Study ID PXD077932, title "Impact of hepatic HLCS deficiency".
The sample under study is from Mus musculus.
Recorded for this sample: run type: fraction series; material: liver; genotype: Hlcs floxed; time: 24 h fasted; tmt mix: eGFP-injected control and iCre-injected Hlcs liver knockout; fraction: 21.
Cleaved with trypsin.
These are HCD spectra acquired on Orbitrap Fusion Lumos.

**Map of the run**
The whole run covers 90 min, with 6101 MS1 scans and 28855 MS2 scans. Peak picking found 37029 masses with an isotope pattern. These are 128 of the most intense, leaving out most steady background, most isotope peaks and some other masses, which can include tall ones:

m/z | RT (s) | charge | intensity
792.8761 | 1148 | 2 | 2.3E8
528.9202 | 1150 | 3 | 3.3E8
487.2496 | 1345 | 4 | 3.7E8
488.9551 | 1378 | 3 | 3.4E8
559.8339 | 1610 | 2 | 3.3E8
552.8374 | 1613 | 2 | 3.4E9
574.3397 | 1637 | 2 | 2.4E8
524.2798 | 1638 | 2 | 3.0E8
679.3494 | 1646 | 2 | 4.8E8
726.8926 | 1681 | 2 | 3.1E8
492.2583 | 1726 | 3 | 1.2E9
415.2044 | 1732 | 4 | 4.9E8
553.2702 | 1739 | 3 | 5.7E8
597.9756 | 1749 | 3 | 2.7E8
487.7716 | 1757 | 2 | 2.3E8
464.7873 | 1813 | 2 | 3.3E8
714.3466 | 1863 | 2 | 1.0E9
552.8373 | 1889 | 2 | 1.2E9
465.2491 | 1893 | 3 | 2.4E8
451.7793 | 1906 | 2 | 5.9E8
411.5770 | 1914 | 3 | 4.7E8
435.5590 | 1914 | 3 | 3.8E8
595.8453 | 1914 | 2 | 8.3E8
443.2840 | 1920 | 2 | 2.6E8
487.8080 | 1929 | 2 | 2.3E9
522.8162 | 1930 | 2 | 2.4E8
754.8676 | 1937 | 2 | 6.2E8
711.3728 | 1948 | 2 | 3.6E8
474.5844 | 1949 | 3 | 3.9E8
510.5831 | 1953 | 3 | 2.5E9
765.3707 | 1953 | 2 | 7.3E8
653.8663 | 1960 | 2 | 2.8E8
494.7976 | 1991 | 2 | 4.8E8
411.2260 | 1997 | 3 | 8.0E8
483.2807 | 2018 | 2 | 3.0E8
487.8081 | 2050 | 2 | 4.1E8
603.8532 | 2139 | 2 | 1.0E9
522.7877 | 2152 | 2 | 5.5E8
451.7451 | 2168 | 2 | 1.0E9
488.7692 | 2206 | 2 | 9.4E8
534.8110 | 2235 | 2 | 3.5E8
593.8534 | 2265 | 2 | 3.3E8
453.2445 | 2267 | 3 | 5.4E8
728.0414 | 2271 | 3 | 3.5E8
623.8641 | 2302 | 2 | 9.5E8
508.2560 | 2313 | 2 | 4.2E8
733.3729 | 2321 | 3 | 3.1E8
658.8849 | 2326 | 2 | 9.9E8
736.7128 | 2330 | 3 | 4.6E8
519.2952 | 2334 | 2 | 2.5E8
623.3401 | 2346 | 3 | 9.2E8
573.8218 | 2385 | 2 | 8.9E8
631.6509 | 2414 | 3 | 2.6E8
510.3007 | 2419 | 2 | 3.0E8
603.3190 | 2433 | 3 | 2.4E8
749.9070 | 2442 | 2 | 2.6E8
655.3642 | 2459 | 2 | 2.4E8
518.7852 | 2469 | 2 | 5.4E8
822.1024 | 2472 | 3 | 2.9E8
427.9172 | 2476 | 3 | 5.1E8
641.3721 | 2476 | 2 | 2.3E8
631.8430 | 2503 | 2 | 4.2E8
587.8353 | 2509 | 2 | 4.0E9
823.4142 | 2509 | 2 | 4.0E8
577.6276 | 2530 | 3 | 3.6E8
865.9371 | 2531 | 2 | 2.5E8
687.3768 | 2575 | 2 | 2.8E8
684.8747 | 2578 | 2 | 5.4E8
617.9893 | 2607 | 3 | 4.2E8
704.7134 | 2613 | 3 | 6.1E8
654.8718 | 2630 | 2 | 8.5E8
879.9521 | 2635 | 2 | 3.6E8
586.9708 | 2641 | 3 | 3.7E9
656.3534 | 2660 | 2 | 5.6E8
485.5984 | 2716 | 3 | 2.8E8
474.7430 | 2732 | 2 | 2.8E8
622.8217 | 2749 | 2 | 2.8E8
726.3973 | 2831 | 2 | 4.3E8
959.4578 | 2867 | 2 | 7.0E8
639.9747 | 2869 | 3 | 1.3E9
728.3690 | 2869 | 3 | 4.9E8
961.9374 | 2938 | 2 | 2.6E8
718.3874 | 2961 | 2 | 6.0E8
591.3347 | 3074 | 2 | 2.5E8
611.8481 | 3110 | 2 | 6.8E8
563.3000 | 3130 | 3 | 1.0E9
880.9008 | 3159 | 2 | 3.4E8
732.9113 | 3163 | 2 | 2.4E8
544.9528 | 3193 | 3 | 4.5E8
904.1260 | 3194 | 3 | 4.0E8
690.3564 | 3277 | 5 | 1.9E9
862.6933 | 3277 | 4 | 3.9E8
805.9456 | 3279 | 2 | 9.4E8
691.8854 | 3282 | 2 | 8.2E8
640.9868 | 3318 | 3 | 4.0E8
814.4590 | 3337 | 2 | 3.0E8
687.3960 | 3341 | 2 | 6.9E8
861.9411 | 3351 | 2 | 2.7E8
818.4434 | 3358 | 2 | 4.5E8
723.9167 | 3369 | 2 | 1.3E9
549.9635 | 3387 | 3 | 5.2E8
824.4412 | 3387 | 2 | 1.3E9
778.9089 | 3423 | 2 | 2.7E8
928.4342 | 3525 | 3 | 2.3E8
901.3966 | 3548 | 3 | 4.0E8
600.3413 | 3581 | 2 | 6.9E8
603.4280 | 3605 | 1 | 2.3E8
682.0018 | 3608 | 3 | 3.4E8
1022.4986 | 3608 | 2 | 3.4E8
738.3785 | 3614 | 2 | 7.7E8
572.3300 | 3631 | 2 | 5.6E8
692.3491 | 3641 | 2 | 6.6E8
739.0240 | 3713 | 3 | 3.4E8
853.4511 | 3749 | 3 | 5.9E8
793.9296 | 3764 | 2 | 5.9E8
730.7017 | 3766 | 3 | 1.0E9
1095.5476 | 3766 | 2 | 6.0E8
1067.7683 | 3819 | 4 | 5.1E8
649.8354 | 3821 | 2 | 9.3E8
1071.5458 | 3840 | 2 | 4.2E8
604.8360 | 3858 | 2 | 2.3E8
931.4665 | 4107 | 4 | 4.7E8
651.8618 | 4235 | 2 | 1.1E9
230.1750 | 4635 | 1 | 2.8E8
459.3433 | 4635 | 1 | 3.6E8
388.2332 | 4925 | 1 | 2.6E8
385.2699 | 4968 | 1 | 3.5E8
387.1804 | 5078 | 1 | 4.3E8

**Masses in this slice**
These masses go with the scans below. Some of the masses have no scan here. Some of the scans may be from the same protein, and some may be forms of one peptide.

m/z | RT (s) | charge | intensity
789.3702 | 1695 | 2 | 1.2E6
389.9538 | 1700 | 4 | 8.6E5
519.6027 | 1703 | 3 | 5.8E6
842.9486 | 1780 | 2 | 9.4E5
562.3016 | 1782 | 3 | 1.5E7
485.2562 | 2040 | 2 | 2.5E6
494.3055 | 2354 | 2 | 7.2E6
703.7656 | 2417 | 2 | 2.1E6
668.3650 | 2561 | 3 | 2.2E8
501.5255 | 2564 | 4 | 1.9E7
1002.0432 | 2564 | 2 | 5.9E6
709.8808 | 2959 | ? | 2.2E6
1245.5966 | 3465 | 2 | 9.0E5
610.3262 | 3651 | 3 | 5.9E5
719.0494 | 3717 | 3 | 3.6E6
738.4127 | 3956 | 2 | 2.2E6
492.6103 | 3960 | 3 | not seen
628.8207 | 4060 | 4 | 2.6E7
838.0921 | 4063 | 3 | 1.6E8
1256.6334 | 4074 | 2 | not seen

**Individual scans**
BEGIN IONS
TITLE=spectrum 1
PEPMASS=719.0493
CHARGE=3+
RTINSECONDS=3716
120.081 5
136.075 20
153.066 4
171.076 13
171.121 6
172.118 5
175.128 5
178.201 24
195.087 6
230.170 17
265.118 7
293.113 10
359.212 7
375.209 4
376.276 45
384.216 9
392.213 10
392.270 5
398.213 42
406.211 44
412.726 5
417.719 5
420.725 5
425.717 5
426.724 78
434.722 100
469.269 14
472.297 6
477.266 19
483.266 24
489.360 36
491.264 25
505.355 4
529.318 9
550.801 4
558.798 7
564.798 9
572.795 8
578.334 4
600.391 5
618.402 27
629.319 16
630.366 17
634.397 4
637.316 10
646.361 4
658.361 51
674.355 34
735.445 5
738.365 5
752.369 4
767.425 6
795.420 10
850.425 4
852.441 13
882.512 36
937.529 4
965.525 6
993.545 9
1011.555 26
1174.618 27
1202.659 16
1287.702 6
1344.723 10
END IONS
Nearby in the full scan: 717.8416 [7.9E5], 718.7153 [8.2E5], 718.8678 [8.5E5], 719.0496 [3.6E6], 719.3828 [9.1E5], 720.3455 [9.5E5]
Marked peaks:
y1 +K[TMT6plex]: 376.28
y2 +L: 489.36
y3 +E: 618.40
y5 +YT: 882.51
y6 +E: 1011.56
y7 +Y: 1174.62
y8 +L: 1287.70
y9 +G: 1344.72
b1 +[TMT6plex]-E: 359.21
b2 +L: 472.30
b3 +G: 529.32
b4 +E: 658.36
b5²⁺ +H[Oxidation]: 406.21
b6²⁺ +G: 434.72
b7²⁺ +L: 491.26
b8²⁺ +Y: 572.80
b9²⁺ +E: 637.32
y3-H2O: 600.39
y6-H2O: 993.55
b6-H2O: 850.43
b6-H2O²⁺: 425.72
a4: 630.37
internal-YT: 265.12
internal-YE: 293.11
immonium Y: 136.08
tag ion: 230.17
Suggested sequence: [TMT6plex]-ELGEH[Oxidation]GLYEYTELK[TMT6plex] (prob. 60%)

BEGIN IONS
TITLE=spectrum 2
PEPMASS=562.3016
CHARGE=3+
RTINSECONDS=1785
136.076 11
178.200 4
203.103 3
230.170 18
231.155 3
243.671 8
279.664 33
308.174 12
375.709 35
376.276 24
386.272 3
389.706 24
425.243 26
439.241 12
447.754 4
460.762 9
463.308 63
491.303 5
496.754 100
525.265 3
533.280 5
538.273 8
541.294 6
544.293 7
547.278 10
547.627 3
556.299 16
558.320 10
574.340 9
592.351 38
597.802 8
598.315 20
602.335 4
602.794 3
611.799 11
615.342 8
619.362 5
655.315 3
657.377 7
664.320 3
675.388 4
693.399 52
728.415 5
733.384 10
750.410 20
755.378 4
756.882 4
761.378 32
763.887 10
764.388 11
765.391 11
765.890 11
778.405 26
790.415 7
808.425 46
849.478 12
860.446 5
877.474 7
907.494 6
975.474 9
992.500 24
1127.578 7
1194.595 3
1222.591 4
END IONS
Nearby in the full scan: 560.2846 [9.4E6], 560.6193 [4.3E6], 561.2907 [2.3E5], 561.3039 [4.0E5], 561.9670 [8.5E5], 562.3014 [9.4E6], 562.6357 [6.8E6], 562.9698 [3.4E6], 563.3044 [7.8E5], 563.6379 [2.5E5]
Marked peaks:
y1 +K[TMT6plex]: 376.28
y2 +S: 463.31
y3 +E: 592.35
y4 +T: 693.40
y5 +D: 808.43
y6 +V: 907.49
y8 +GY: 1127.58
b1 +[TMT6plex]-R: 386.27
b3 +GD: 558.32
b3²⁺: 279.66
b4 +G: 615.34
b4²⁺: 308.17
b5 +Y: 778.41
b5²⁺: 389.71
b6 +V: 877.47
b6²⁺: 439.24
b7 +D: 992.50
b7²⁺: 496.75
b8²⁺ +T: 547.28
b9 +E: 1222.59
b9²⁺: 611.80
b10²⁺ +S: 655.32
y3-H2O: 574.34
y4-H2O: 675.39
y5-H2O: 790.42
b3-NH3: 541.29
b4-NH3: 598.32
b5-NH3: 761.38
b6-NH3: 860.45
b7-NH3: 975.47
b8-H2O²⁺: 538.27
b9-H2O²⁺: 602.79
a5: 750.41
a6: 849.48
a9: 1194.60
parent-H2O³⁺: 556.30
immonium Y: 136.08
tag ion: 230.17
Suggested sequence: [TMT6plex]-RGDGYVDTESK[TMT6plex] (prob. 99%)

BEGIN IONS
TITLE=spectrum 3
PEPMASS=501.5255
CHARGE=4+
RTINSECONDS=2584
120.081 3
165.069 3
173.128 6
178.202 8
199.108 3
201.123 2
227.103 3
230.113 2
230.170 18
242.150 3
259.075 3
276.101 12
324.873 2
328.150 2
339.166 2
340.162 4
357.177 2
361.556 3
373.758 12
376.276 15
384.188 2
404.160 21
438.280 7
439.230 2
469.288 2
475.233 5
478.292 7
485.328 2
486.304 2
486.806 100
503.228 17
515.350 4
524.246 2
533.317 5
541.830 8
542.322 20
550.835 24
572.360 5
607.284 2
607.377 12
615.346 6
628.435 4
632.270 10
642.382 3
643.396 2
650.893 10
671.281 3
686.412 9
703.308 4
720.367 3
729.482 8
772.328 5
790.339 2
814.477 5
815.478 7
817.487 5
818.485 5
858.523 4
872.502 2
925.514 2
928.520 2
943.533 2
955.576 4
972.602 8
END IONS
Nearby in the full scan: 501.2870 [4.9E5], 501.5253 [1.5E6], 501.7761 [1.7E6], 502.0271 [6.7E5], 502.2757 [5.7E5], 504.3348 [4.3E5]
Marked peaks:
y1 +K[TMT6plex]: 376.28
y4²⁺ +TLR: 373.76
y5²⁺ +E: 438.28
y6 +P: 972.60
y6²⁺: 486.81
y6³⁺: 324.87
y7²⁺ +Q: 550.84
y8²⁺ +L: 607.38
y9²⁺ +S: 650.89
y10²⁺ +A: 686.41
y14²⁺: 928.52
b2 +M[Oxidation]Q: 276.10
b3 +Q: 404.16
b4 +V: 503.23
b5 +E: 632.27
b6 +A: 703.31
b7 +S: 790.34
y2-NH3: 515.35
y3-NH3: 628.44
y4-NH3: 729.48
y5-NH3: 858.52
y6-NH3: 955.58
y6-NH3²⁺: 478.29
y7-H2O²⁺: 541.83
y7-NH3²⁺: 542.32
y9-NH3²⁺: 642.38
b2-NH3: 259.08
b3-CH4SO: 340.16
b4-CH4SO: 439.23
b7-H2O: 772.33
a4: 475.23
internal-SL-CO: 173.13
internal-PE-CO: 199.11
internal-SL: 201.12
internal-PE: 227.10
internal-LQ: 242.15
internal-PET: 328.15
internal-QVE-H2O: 339.17
internal-QVE: 357.18
tag ion: 230.17
Suggested sequence: M[Oxidation]QQVEASLQPETLRK[TMT6plex] (prob. 99%)

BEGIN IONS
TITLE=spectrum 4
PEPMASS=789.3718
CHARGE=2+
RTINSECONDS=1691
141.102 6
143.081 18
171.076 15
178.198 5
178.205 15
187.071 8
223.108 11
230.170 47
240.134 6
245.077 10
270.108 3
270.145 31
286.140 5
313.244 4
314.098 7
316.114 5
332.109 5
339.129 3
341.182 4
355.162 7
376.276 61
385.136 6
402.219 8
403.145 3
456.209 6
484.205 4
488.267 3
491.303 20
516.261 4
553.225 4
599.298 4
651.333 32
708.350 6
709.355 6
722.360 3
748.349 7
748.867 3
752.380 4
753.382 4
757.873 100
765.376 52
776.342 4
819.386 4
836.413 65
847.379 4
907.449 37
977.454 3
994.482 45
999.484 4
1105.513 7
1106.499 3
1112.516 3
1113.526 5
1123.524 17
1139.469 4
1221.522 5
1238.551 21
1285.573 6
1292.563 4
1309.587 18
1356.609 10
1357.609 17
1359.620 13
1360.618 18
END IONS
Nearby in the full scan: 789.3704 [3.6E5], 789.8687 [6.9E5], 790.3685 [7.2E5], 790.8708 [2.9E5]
Marked peaks:
y1 +K[TMT6plex]: 376.28
y4 +SC[Carbamidomethyl]E: 752.38
b2 +[TMT6plex]-GD: 402.22
b3 +N: 516.26
b4-CH4SO: 599.30
a3: 488.27
tag ion: 230.17
Suggested sequence: [TMT6plex]-GDNM[Oxidation]YSC[Carbamidomethyl]EK[TMT6plex] (prob. 90%)

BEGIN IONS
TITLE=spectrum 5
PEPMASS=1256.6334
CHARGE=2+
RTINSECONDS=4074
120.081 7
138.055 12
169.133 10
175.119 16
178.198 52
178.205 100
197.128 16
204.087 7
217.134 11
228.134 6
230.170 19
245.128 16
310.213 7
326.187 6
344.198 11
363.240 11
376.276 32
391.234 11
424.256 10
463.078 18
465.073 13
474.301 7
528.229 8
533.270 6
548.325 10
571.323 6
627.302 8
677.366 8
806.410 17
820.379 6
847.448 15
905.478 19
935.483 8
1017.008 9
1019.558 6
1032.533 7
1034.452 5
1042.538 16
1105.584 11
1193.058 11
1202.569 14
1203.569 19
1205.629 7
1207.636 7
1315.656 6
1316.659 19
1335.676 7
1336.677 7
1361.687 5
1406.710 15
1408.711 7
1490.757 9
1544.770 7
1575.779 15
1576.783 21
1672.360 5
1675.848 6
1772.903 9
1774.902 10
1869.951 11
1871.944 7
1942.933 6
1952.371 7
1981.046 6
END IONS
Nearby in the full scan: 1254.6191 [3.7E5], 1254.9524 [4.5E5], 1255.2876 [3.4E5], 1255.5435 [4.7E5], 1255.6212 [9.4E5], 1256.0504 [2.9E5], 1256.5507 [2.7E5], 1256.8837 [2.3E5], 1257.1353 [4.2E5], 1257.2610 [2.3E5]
Marked peaks:
y1 +K[TMT6plex]: 376.28
y3 +GD: 548.33
y4 +E: 677.37
y5 +E: 806.41
y6 +V: 905.48
y7 +H: 1042.54
y8 +C[Carbamidomethyl]: 1202.57
y9 +I: 1315.66
b2 +FP: 245.13
b3 +V: 344.20
b5 +LN: 571.32
b3-H2O: 326.19
a2: 217.13
internal-PVL: 310.21
internal-PVLN: 424.26
internal-PATEE: 528.23
internal-PATEEV: 627.30
immonium F: 120.08
tag ion: 230.17
y8 isotope: 1203.57
Suggested sequence: FPVLNPATEEVIC[Carbamidomethyl]HVEEGDK[TMT6plex] (prob. 99%)

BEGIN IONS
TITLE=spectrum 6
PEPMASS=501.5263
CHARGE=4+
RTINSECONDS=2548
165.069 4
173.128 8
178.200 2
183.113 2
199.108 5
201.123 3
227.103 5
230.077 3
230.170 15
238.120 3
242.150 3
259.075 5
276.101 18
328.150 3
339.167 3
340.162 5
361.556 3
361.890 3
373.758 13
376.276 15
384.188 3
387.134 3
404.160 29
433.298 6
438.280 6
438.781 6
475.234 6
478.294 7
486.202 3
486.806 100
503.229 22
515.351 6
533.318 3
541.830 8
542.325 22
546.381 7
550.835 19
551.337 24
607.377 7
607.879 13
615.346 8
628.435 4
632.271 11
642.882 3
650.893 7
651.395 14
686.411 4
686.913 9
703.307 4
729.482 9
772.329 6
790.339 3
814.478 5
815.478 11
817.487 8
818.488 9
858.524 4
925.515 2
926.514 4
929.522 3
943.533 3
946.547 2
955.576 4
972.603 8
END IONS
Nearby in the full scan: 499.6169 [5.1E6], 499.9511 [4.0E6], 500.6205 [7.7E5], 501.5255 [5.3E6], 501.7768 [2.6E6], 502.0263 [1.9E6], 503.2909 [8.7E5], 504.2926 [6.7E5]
Same precursor as scan 3. Recurring here: scan 3's y4²⁺, y5²⁺, y6, y6²⁺, y7²⁺, y8²⁺, y9²⁺ and y10²⁺.
Marked peaks:
y1 +K[TMT6plex]: 376.28
y4²⁺ +TLR: 373.76
y5²⁺ +E: 438.28
y6 +P: 972.60
y6²⁺: 486.81
y7²⁺ +Q: 550.84
y8²⁺ +L: 607.38
y9²⁺ +S: 650.89
y10²⁺ +A: 686.41
b2 +M[Oxidation]Q: 276.10
b3 +Q: 404.16
b4 +V: 503.23
b5 +E: 632.27
b6 +A: 703.31
b7 +S: 790.34
y2-NH3: 515.35
y3-NH3: 628.44
y4-NH3: 729.48
y5-NH3: 858.52
y6-NH3: 955.58
y6-NH3²⁺: 478.29
y7-H2O²⁺: 541.83
y7-NH3²⁺: 542.33
b2-NH3: 259.08
b3-CH4SO: 340.16
b3-NH3: 387.13
b4-NH3: 486.20
b7-H2O: 772.33
a4: 475.23
internal-SL-CO: 173.13
internal-SL-H2O: 183.11
internal-PE-CO: 199.11
internal-SL: 201.12
internal-PE: 227.10
internal-LQ: 242.15
internal-PET: 328.15
tag ion: 230.17
y5²⁺ isotope: 438.78
y7²⁺ isotope: 551.34
Suggested sequence: M[Oxidation]QQVEASLQPETLRK[TMT6plex] (prob. 99%)

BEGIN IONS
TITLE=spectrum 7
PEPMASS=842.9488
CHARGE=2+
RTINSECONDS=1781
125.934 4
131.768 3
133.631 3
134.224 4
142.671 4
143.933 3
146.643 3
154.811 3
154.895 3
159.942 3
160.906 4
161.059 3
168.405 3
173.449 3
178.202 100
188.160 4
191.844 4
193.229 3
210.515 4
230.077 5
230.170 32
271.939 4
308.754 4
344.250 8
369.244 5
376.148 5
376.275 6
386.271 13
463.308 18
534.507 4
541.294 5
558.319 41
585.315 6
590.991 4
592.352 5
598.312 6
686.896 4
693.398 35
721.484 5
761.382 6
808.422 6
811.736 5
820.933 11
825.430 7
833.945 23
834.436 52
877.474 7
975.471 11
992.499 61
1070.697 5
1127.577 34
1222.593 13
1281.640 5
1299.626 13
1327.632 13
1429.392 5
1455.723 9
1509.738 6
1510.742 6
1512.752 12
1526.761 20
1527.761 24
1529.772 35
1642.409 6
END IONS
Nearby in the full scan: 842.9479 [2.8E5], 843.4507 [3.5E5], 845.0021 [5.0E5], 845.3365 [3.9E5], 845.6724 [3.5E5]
Same neutral mass as scan 2, in a different charge state and at about the same time. The peaks in common include that scan's b7, b9, y1, y2, y3, y4, y5 and y8.
Marked peaks:
y1 +K[TMT6plex]: 376.28
y2 +S: 463.31
y3 +E: 592.35
y4 +T: 693.40
y5 +D: 808.42
y8 +GYV: 1127.58
y10 +GD: 1299.63
b1 +[TMT6plex]-R: 386.27
b3 +GD: 558.32
b6 +GYV: 877.47
b7 +D: 992.50
b9 +TE: 1222.59
b3-NH3: 541.29
b4-NH3: 598.31
b5-NH3: 761.38
b7-NH3: 975.47
parent-H2O²⁺: 833.95
parent-NH3²⁺: 834.44
internal-GDG: 230.08
tag ion: 230.17
Suggested sequence: [TMT6plex]-RGDGYVDTESK[TMT6plex] (prob. 99%)

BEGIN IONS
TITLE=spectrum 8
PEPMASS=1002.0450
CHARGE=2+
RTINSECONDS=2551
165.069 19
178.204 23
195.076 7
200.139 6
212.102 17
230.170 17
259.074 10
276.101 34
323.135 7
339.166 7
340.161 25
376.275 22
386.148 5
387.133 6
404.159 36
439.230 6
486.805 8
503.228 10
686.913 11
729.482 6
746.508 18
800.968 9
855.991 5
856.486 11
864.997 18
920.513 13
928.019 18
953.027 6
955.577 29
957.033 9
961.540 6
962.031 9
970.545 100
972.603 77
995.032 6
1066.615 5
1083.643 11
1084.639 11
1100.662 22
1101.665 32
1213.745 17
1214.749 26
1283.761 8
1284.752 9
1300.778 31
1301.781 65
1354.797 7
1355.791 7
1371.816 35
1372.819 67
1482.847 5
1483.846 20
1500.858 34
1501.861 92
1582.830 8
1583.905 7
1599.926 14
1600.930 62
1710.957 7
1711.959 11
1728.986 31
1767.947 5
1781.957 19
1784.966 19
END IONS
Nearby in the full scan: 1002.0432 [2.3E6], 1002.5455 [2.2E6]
Same neutral mass as scan 6, in a different charge state and at about the same time. The peaks in common include that scan's b2, b3, b4, y1 and y6.
Marked peaks:
y1 +K[TMT6plex]: 376.28
y4 +TLR: 746.51
y6 +PE: 972.60
y7 +Q: 1100.66
y8 +L: 1213.75
y9 +S: 1300.78
y10 +A: 1371.82
y11 +E: 1500.86
y12 +V: 1599.93
b2 +M[Oxidation]Q: 276.10
b3 +Q: 404.16
b4 +V: 503.23
y4-NH3: 729.48
y6-NH3: 955.58
y7-NH3: 1083.64
y9-NH3: 1283.76
y10-NH3: 1354.80
y11-H2O: 1482.85
y13-NH3: 1710.96
b2-CH4SO: 212.10
b2-NH3: 259.07
b3-CH4SO: 340.16
b3-H2O: 386.15
b3-NH3: 387.13
b4-CH4SO: 439.23
tag ion: 230.17
y7-NH3 isotope: 1084.64
y10-NH3 isotope: 1355.79
y13-NH3 isotope: 1711.96
Suggested sequence: M[Oxidation]QQVEASLQPETLRK[TMT6plex] (prob. 99%)

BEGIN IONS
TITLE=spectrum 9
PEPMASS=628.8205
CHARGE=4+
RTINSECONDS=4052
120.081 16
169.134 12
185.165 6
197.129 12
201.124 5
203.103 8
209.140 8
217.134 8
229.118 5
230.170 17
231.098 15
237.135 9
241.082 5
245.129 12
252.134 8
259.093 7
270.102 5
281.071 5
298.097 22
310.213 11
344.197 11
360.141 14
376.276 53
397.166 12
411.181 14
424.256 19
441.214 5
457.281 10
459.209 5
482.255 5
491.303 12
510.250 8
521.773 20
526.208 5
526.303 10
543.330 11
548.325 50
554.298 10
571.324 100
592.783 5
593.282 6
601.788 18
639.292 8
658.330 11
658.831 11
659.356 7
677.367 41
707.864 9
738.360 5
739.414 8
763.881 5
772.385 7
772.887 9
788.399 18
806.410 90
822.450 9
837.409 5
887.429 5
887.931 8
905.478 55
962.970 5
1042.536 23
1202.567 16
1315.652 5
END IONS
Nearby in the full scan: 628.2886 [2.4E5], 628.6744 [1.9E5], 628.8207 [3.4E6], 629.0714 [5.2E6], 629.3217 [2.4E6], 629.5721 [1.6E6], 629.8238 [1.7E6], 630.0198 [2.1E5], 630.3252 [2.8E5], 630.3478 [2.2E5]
Same neutral mass as scan 5, in a different charge state and at about the same time. The peaks in common include that scan's y1, y3, y4, y5, y6, y7, y8 and y9.
Marked peaks:
y1 +K[TMT6plex]: 376.28
y2 +D: 491.30
y3 +G: 548.33
y4 +E: 677.37
y5 +E: 806.41
y6 +V: 905.48
y7 +H: 1042.54
y7²⁺: 521.77
y8 +C[Carbamidomethyl]: 1202.57
y8²⁺: 601.79
y9 +I: 1315.65
y9²⁺: 658.33
y10²⁺ +V: 707.86
y11²⁺ +E: 772.39
y13²⁺ +TE: 887.43
b2 +FP: 245.13
b3 +V: 344.20
b4 +L: 457.28
b5 +N: 571.32
b7 +PA: 739.41
y4-H2O: 659.36
y5-H2O: 788.40
y8-H2O²⁺: 592.78
y15-NH3²⁺: 962.97
b5-NH3: 554.30
b8-H2O: 822.45
a2: 217.13
a5: 543.33
internal-PV-CO: 169.13
internal-PV: 197.13
internal-EV-CO: 201.12
internal-TE-CO: 203.10
internal-HV-CO: 209.14
internal-EV: 229.12
internal-TE: 231.10
internal-HV: 237.14
internal-EE-H2O: 241.08
internal-EE: 259.09
internal-C[Carbamidomethyl]H-CO: 270.10
internal-C[Carbamidomethyl]H: 298.10
internal-PVL: 310.21
internal-TEE: 360.14
internal-C[Carbamidomethyl]HV: 397.17
internal-IC[Carbamidomethyl]H: 411.18
internal-PVLN: 424.26
internal-TEEV: 459.21
internal-VIC[Carbamidomethyl]H: 510.25
internal-C[Carbamidomethyl]HVE: 526.21
immonium F: 120.08
tag ion: 230.17
y8-H2O²⁺ isotope: 593.28
y9²⁺ isotope: 658.83
y11²⁺ isotope: 772.89
y13²⁺ isotope: 887.93
Suggested sequence: FPVLNPATEEVIC[Carbamidomethyl]HVEEGDK[TMT6plex] (prob. 99%)

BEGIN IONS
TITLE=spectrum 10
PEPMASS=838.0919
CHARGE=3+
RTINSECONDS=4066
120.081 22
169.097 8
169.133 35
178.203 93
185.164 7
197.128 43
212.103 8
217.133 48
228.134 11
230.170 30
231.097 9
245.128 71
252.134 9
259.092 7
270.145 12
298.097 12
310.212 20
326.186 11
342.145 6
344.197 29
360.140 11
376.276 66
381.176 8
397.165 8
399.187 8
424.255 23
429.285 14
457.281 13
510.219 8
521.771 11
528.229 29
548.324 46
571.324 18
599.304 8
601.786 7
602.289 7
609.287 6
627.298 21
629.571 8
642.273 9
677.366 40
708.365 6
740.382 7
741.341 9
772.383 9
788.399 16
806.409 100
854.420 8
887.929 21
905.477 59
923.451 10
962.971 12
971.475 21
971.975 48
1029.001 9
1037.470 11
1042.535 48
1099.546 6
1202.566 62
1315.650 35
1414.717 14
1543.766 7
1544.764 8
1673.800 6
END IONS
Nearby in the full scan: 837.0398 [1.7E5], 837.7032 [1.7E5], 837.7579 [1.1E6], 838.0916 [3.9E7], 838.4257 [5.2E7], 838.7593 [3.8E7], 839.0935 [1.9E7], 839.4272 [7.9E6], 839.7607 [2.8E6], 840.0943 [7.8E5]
The same neutral mass as scan 9, at another charge and at about the same time. Recurring here: scan 9's y5, y6, y7, y7²⁺, y8, y8²⁺, y9 and y11²⁺.
Marked peaks:
y1 +K[TMT6plex]: 376.28
y3 +GD: 548.32
y4 +E: 677.37
y5 +E: 806.41
y6 +V: 905.48
y7 +H: 1042.54
y7²⁺: 521.77
y8 +C[Carbamidomethyl]: 1202.57
y8²⁺: 601.79
y9 +I: 1315.65
y10 +V: 1414.72
y11 +E: 1543.77
y11²⁺: 772.38
y15²⁺: 971.48
b2 +FP: 245.13
b3 +V: 344.20
b4 +L: 457.28
b5 +N: 571.32
y5-H2O: 788.40
b3-H2O: 326.19
a2: 217.13
a4: 429.29
internal-PA: 169.10
internal-PV-CO: 169.13
internal-PV: 197.13
internal-NP: 212.10
internal-LN: 228.13
internal-TE: 231.10
internal-PAT-H2O: 252.13
internal-EE: 259.09
internal-PAT: 270.15
internal-C[Carbamidomethyl]H: 298.10
internal-PVL: 310.21
internal-TEE: 360.14
internal-C[Carbamidomethyl]HV: 397.17
internal-PATE: 399.19
internal-PVLN: 424.26
internal-PATEE: 528.23
internal-PATEEV: 627.30
immonium F: 120.08
tag ion: 230.17
y8²⁺ isotope: 602.29
y15²⁺ isotope: 971.98
y11 isotope: 1544.76
Suggested sequence: FPVLNPATEEVIC[Carbamidomethyl]HVEEGDK[TMT6plex] (prob. 99%)

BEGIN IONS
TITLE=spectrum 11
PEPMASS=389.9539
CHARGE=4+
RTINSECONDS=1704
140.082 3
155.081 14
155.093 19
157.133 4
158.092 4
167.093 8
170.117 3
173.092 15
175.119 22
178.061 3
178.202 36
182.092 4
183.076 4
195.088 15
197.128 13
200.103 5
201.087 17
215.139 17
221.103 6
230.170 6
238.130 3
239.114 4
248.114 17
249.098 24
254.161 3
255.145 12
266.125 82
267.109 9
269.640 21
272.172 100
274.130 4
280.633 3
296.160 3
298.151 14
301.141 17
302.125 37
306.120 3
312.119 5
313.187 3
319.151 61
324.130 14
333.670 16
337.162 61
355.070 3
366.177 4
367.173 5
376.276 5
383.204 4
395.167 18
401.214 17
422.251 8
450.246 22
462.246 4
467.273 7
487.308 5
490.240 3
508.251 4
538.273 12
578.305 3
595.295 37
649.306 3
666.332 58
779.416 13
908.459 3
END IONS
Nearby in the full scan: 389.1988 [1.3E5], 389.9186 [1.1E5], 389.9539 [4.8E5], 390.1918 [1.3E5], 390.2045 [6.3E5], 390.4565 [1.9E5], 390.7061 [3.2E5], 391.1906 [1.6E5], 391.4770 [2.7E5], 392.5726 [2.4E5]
Marked peaks:
y1 +R: 175.12
y2 +P: 272.17
y3 +E: 401.21
y4 +H: 538.27
y4²⁺: 269.64
y5 +G: 595.30
y5²⁺: 298.15
y6 +A: 666.33
y6²⁺: 333.67
y7 +I: 779.42
y8 +E: 908.46
b2 +HQ: 266.13
b3 +A: 337.16
b4 +L: 450.25
b5 +Q: 578.31
y1-NH3: 158.09
y2-H2O: 254.16
y2-NH3: 255.15
y3-H2O: 383.20
y6-NH3: 649.31
b2-H2O: 248.11
b2-NH3: 249.10
b3-H2O: 319.15
a2: 238.13
a4: 422.25
internal-GH-CO: 167.09
internal-AE-CO: 173.09
internal-AE-H2O: 183.08
internal-GH: 195.09
internal-QA: 200.10
internal-AE: 201.09
internal-HE-CO: 239.11
internal-HE: 267.11
internal-GHE-H2O: 306.12
internal-QAL: 313.19
internal-GHE: 324.13
internal-AGHE: 395.17
Suggested sequence: HQALQAEIAGHEPR (prob. 99%)

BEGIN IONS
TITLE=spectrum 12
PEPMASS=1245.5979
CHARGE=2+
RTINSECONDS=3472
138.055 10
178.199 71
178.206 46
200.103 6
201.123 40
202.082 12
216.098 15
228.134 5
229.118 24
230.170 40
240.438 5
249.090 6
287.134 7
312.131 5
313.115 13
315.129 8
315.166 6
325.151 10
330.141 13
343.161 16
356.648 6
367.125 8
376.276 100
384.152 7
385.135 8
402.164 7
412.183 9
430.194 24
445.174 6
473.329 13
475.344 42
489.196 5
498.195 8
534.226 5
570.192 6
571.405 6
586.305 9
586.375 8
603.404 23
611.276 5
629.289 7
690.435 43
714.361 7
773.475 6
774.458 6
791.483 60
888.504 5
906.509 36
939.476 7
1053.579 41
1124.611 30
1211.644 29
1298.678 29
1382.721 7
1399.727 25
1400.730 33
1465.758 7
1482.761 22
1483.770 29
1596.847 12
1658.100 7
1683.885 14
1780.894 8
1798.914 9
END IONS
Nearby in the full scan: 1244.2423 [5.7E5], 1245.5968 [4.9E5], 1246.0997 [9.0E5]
Marked peaks:
y1 +K[TMT6plex]: 376.28
y2 +V: 475.34
y3 +Q: 603.40
y4 +S: 690.44
y5 +T: 791.48
y6 +D: 906.51
y7 +F: 1053.58
y8 +A: 1124.61
y9 +S: 1211.64
y10 +S: 1298.68
y11 +T: 1399.73
b2 +DL: 229.12
b3 +N: 343.16
b4 +S: 430.19
b6 +QA: 629.29
y3-NH3: 586.38
y5-H2O: 773.48
y5-NH3: 774.46
y6-H2O: 888.50
y12-CH4SO: 1482.76
b3-H2O: 325.15
b4-H2O: 412.18
b6-H2O: 611.28
a2: 201.12
a3: 315.17
internal-QA: 200.10
internal-NS: 202.08
internal-SQ: 216.10
internal-LN: 228.13
internal-M[Oxidation]T: 249.09
internal-SQA: 287.13
internal-NSQ-H2O: 312.13
internal-QAD: 315.13
internal-NSQ: 330.14
internal-SQAD: 402.16
tag ion: 230.17
y11 isotope: 1400.73
y12-CH4SO isotope: 1483.77
Suggested sequence: DLNSQADSLM[Oxidation]TSSAFDTSQVK[TMT6plex] (prob. 99%)

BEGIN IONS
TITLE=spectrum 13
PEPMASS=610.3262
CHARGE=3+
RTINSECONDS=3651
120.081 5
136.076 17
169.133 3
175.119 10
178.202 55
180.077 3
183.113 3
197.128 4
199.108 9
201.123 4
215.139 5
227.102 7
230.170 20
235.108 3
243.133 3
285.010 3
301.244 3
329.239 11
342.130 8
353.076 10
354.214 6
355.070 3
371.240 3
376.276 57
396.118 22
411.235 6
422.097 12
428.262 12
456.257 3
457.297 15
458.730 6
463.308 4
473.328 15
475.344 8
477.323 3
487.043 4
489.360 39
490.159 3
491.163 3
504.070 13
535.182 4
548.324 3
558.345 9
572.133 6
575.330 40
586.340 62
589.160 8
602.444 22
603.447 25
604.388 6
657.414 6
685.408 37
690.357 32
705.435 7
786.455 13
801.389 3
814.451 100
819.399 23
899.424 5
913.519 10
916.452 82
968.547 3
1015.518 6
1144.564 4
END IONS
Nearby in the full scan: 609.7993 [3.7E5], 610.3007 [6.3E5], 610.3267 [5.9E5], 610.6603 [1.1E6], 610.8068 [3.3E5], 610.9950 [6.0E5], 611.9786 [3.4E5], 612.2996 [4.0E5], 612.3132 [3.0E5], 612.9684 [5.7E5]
Marked peaks:
y1 +R: 175.12
y3 +PV: 371.24
y4 +G: 428.26
y5 +F: 575.33
y6 +D: 690.36
y7 +E: 819.40
y8 +P: 916.45
y8²⁺: 458.73
y9 +V: 1015.52
y10 +E: 1144.56
b1 +[TMT6plex]-V: 329.24
b2 +Q: 457.30
b3 +E: 586.34
b4 +V: 685.41
b5 +E: 814.45
b6 +V: 913.52
y3-NH3: 354.21
y4-NH3: 411.24
y7-H2O: 801.39
y8-NH3: 899.42
a1: 301.24
a3: 558.35
a4: 657.41
a5: 786.46
internal-VP-CO: 169.13
internal-VP: 197.13
internal-PE-CO: 199.11
internal-PE: 227.10
internal-PED: 342.13
immonium F: 120.08
tag ion: 230.17
Suggested sequence: [TMT6plex]-VQEVEVPEDFGPVR (prob. 99%)

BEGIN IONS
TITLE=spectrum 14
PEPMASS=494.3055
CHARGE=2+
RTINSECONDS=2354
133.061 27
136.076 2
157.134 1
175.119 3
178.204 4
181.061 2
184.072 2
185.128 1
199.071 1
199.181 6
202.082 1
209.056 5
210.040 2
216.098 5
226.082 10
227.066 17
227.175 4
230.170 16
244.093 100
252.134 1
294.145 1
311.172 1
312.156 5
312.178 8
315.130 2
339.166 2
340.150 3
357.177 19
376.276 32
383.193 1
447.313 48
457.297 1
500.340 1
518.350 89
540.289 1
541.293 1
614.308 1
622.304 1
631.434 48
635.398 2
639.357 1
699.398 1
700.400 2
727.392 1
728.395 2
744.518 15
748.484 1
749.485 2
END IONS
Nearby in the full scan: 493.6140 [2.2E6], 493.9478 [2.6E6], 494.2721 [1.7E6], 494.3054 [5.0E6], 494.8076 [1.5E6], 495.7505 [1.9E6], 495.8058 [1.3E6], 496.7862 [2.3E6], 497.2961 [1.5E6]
Marked peaks:
y1 +K[TMT6plex]: 376.28
y2 +A: 447.31
y3 +A: 518.35
y4 +L: 631.43
y5 +L: 744.52
b2 +DQ: 244.09
b3 +L: 357.18
b5 +LA: 541.29
y3-H2O: 500.34
b2-H2O: 226.08
b2-NH3: 227.07
b3-H2O: 339.17
b3-NH3: 340.15
a2: 216.10
internal-LA-CO: 157.13
internal-LA: 185.13
internal-LL-CO: 199.18
internal-LL: 227.18
tag ion: 230.17
Suggested sequence: DQLLAAK[TMT6plex] (prob. 98%)

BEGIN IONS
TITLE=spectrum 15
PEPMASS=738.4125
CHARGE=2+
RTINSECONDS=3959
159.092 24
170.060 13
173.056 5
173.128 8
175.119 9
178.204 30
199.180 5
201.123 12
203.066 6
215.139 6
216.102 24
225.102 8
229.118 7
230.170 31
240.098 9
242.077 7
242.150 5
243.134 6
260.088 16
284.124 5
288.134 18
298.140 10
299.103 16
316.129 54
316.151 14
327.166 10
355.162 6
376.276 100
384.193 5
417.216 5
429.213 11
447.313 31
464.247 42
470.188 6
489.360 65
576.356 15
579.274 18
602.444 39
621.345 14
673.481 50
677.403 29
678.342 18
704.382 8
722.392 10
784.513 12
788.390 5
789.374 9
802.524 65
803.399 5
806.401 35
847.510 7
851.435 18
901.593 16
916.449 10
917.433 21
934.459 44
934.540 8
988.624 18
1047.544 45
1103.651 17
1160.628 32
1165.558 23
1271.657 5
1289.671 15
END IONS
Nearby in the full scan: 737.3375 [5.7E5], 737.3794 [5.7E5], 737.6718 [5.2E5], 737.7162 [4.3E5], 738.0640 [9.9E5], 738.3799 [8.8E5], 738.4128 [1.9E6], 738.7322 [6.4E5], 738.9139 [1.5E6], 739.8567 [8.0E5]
Marked peaks:
y1 +K[TMT6plex]: 376.28
y2 +I: 489.36
y3 +L: 602.44
y4 +A: 673.48
y5 +E: 802.52
y6 +V: 901.59
y7 +S: 988.62
y8 +D: 1103.65
b2 +GD: 173.06
b3 +S: 260.09
y5-H2O: 784.51
b3-H2O: 242.08
b4-H2O: 355.16
b5-H2O: 470.19
internal-DSL-H2O: 298.14
internal-DSL: 316.15
tag ion: 230.17
Suggested sequence: GDSLDSVEALIK[TMT6plex] (prob. 50%) or GDSLDSVEALLK[TMT6plex] (prob. 50%)

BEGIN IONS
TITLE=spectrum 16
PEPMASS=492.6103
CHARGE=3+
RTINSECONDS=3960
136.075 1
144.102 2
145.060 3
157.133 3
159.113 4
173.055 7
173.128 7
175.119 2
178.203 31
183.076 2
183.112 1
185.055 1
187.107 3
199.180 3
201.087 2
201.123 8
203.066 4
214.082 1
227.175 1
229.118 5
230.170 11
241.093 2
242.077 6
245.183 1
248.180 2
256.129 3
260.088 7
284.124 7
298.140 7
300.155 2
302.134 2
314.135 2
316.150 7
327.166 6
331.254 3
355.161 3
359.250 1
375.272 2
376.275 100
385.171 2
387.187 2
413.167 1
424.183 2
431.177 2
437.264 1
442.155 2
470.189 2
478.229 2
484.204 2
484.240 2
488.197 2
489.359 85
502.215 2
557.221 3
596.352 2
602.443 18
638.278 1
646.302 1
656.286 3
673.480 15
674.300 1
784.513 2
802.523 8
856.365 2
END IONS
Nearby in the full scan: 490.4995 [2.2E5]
Marked peaks:
y1 +K[TMT6plex]: 376.28
y2 +I: 489.36
y2²⁺: 245.18
y3 +L: 602.44
y4 +A: 673.48
y5 +E: 802.52
b2 +GD: 173.06
b3 +S: 260.09
b5 +LD: 488.20
b7 +SV: 674.30
y1-NH3: 359.25
y5-H2O: 784.51
b3-H2O: 242.08
b4-H2O: 355.16
b5-H2O: 470.19
b6-H2O: 557.22
b7-H2O: 656.29
b9-H2O: 856.37
a2: 145.06
a7: 646.30
internal-SV-CO: 159.11
internal-SL-CO: 173.13
internal-EA-H2O: 183.08
internal-SL-H2O: 183.11
internal-DS-H2O: 185.06
internal-SV: 187.11
internal-LI-CO: 199.18
internal-EA: 201.09
internal-SL: 201.12
internal-DS: 203.07
internal-LI: 227.18
internal-LD: 229.12
internal-DSV-H2O: 284.12
internal-DSL-H2O: 298.14
internal-VEA: 300.16
internal-DSV: 302.13
internal-DSL: 316.15
internal-SVEA: 387.19
internal-DSLD: 431.18
tag ion: 230.17
Suggested sequence: GDSLDSVEALIK[TMT6plex] (prob. 50%) or GDSLDSVEALLK[TMT6plex] (prob. 50%)

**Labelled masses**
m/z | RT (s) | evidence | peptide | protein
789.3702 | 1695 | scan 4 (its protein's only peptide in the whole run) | [TMT6plex]-GDNM[Oxidation]YSC[Carbamidomethyl]EK[TMT6plex] | Usp33 (rests on one peptide)
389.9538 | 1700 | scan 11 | HQALQAEIAGHEPR | Sptan1
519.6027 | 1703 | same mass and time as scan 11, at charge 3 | HQALQAEIAGHEPR | Sptan1
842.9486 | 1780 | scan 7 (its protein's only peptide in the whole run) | [TMT6plex]-RGDGYVDTESK[TMT6plex] | Selenow (rests on one peptide)
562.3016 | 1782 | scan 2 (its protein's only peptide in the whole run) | [TMT6plex]-RGDGYVDTESK[TMT6plex] | Selenow (rests on one peptide)
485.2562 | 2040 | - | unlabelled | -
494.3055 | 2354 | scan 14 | DQLLAAK[TMT6plex] | Sptan1
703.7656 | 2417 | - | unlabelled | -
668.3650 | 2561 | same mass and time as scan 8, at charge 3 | M[Oxidation]QQVEASLQPETLRK[TMT6plex] | Serpina3k (or a close relative)
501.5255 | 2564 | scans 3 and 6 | M[Oxidation]QQVEASLQPETLRK[TMT6plex] | Serpina3k (or a close relative)
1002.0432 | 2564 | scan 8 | M[Oxidation]QQVEASLQPETLRK[TMT6plex] | Serpina3k (or a close relative)
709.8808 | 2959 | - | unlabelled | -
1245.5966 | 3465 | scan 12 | DLNSQADSLM[Oxidation]TSSAFDTSQVK[TMT6plex] | Sptan1
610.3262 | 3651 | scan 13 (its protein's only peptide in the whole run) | [TMT6plex]-VQEVEVPEDFGPVR | Eml2 (rests on one peptide)
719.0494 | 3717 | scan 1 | [TMT6plex]-ELGEH[Oxidation]GLYEYTELK[TMT6plex] (uncertain) | Aldh1a1 (or a close relative), if the peptide is right
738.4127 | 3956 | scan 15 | GDSLDSVEALIK[TMT6plex] (I or L uncertain) | Sptan1
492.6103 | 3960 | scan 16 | GDSLDSVEALIK[TMT6plex] (I or L uncertain) | Sptan1
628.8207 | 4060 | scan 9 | FPVLNPATEEVIC[Carbamidomethyl]HVEEGDK[TMT6plex] | Aldh1a1 (or a close relative)
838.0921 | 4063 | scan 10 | FPVLNPATEEVIC[Carbamidomethyl]HVEEGDK[TMT6plex] | Aldh1a1 (or a close relative)
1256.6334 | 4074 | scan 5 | FPVLNPATEEVIC[Carbamidomethyl]HVEEGDK[TMT6plex] | Aldh1a1 (or a close relative)

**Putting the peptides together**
- Scans 11, 12, 14, 15 and 16: 4 peptides of Spectrin alpha chain, non-erythrocytic 1 (Sptan1, P16546). These scans cover residues 496-507, 826-839, 1716-1736 and 2041-2047 of its 2472 residues.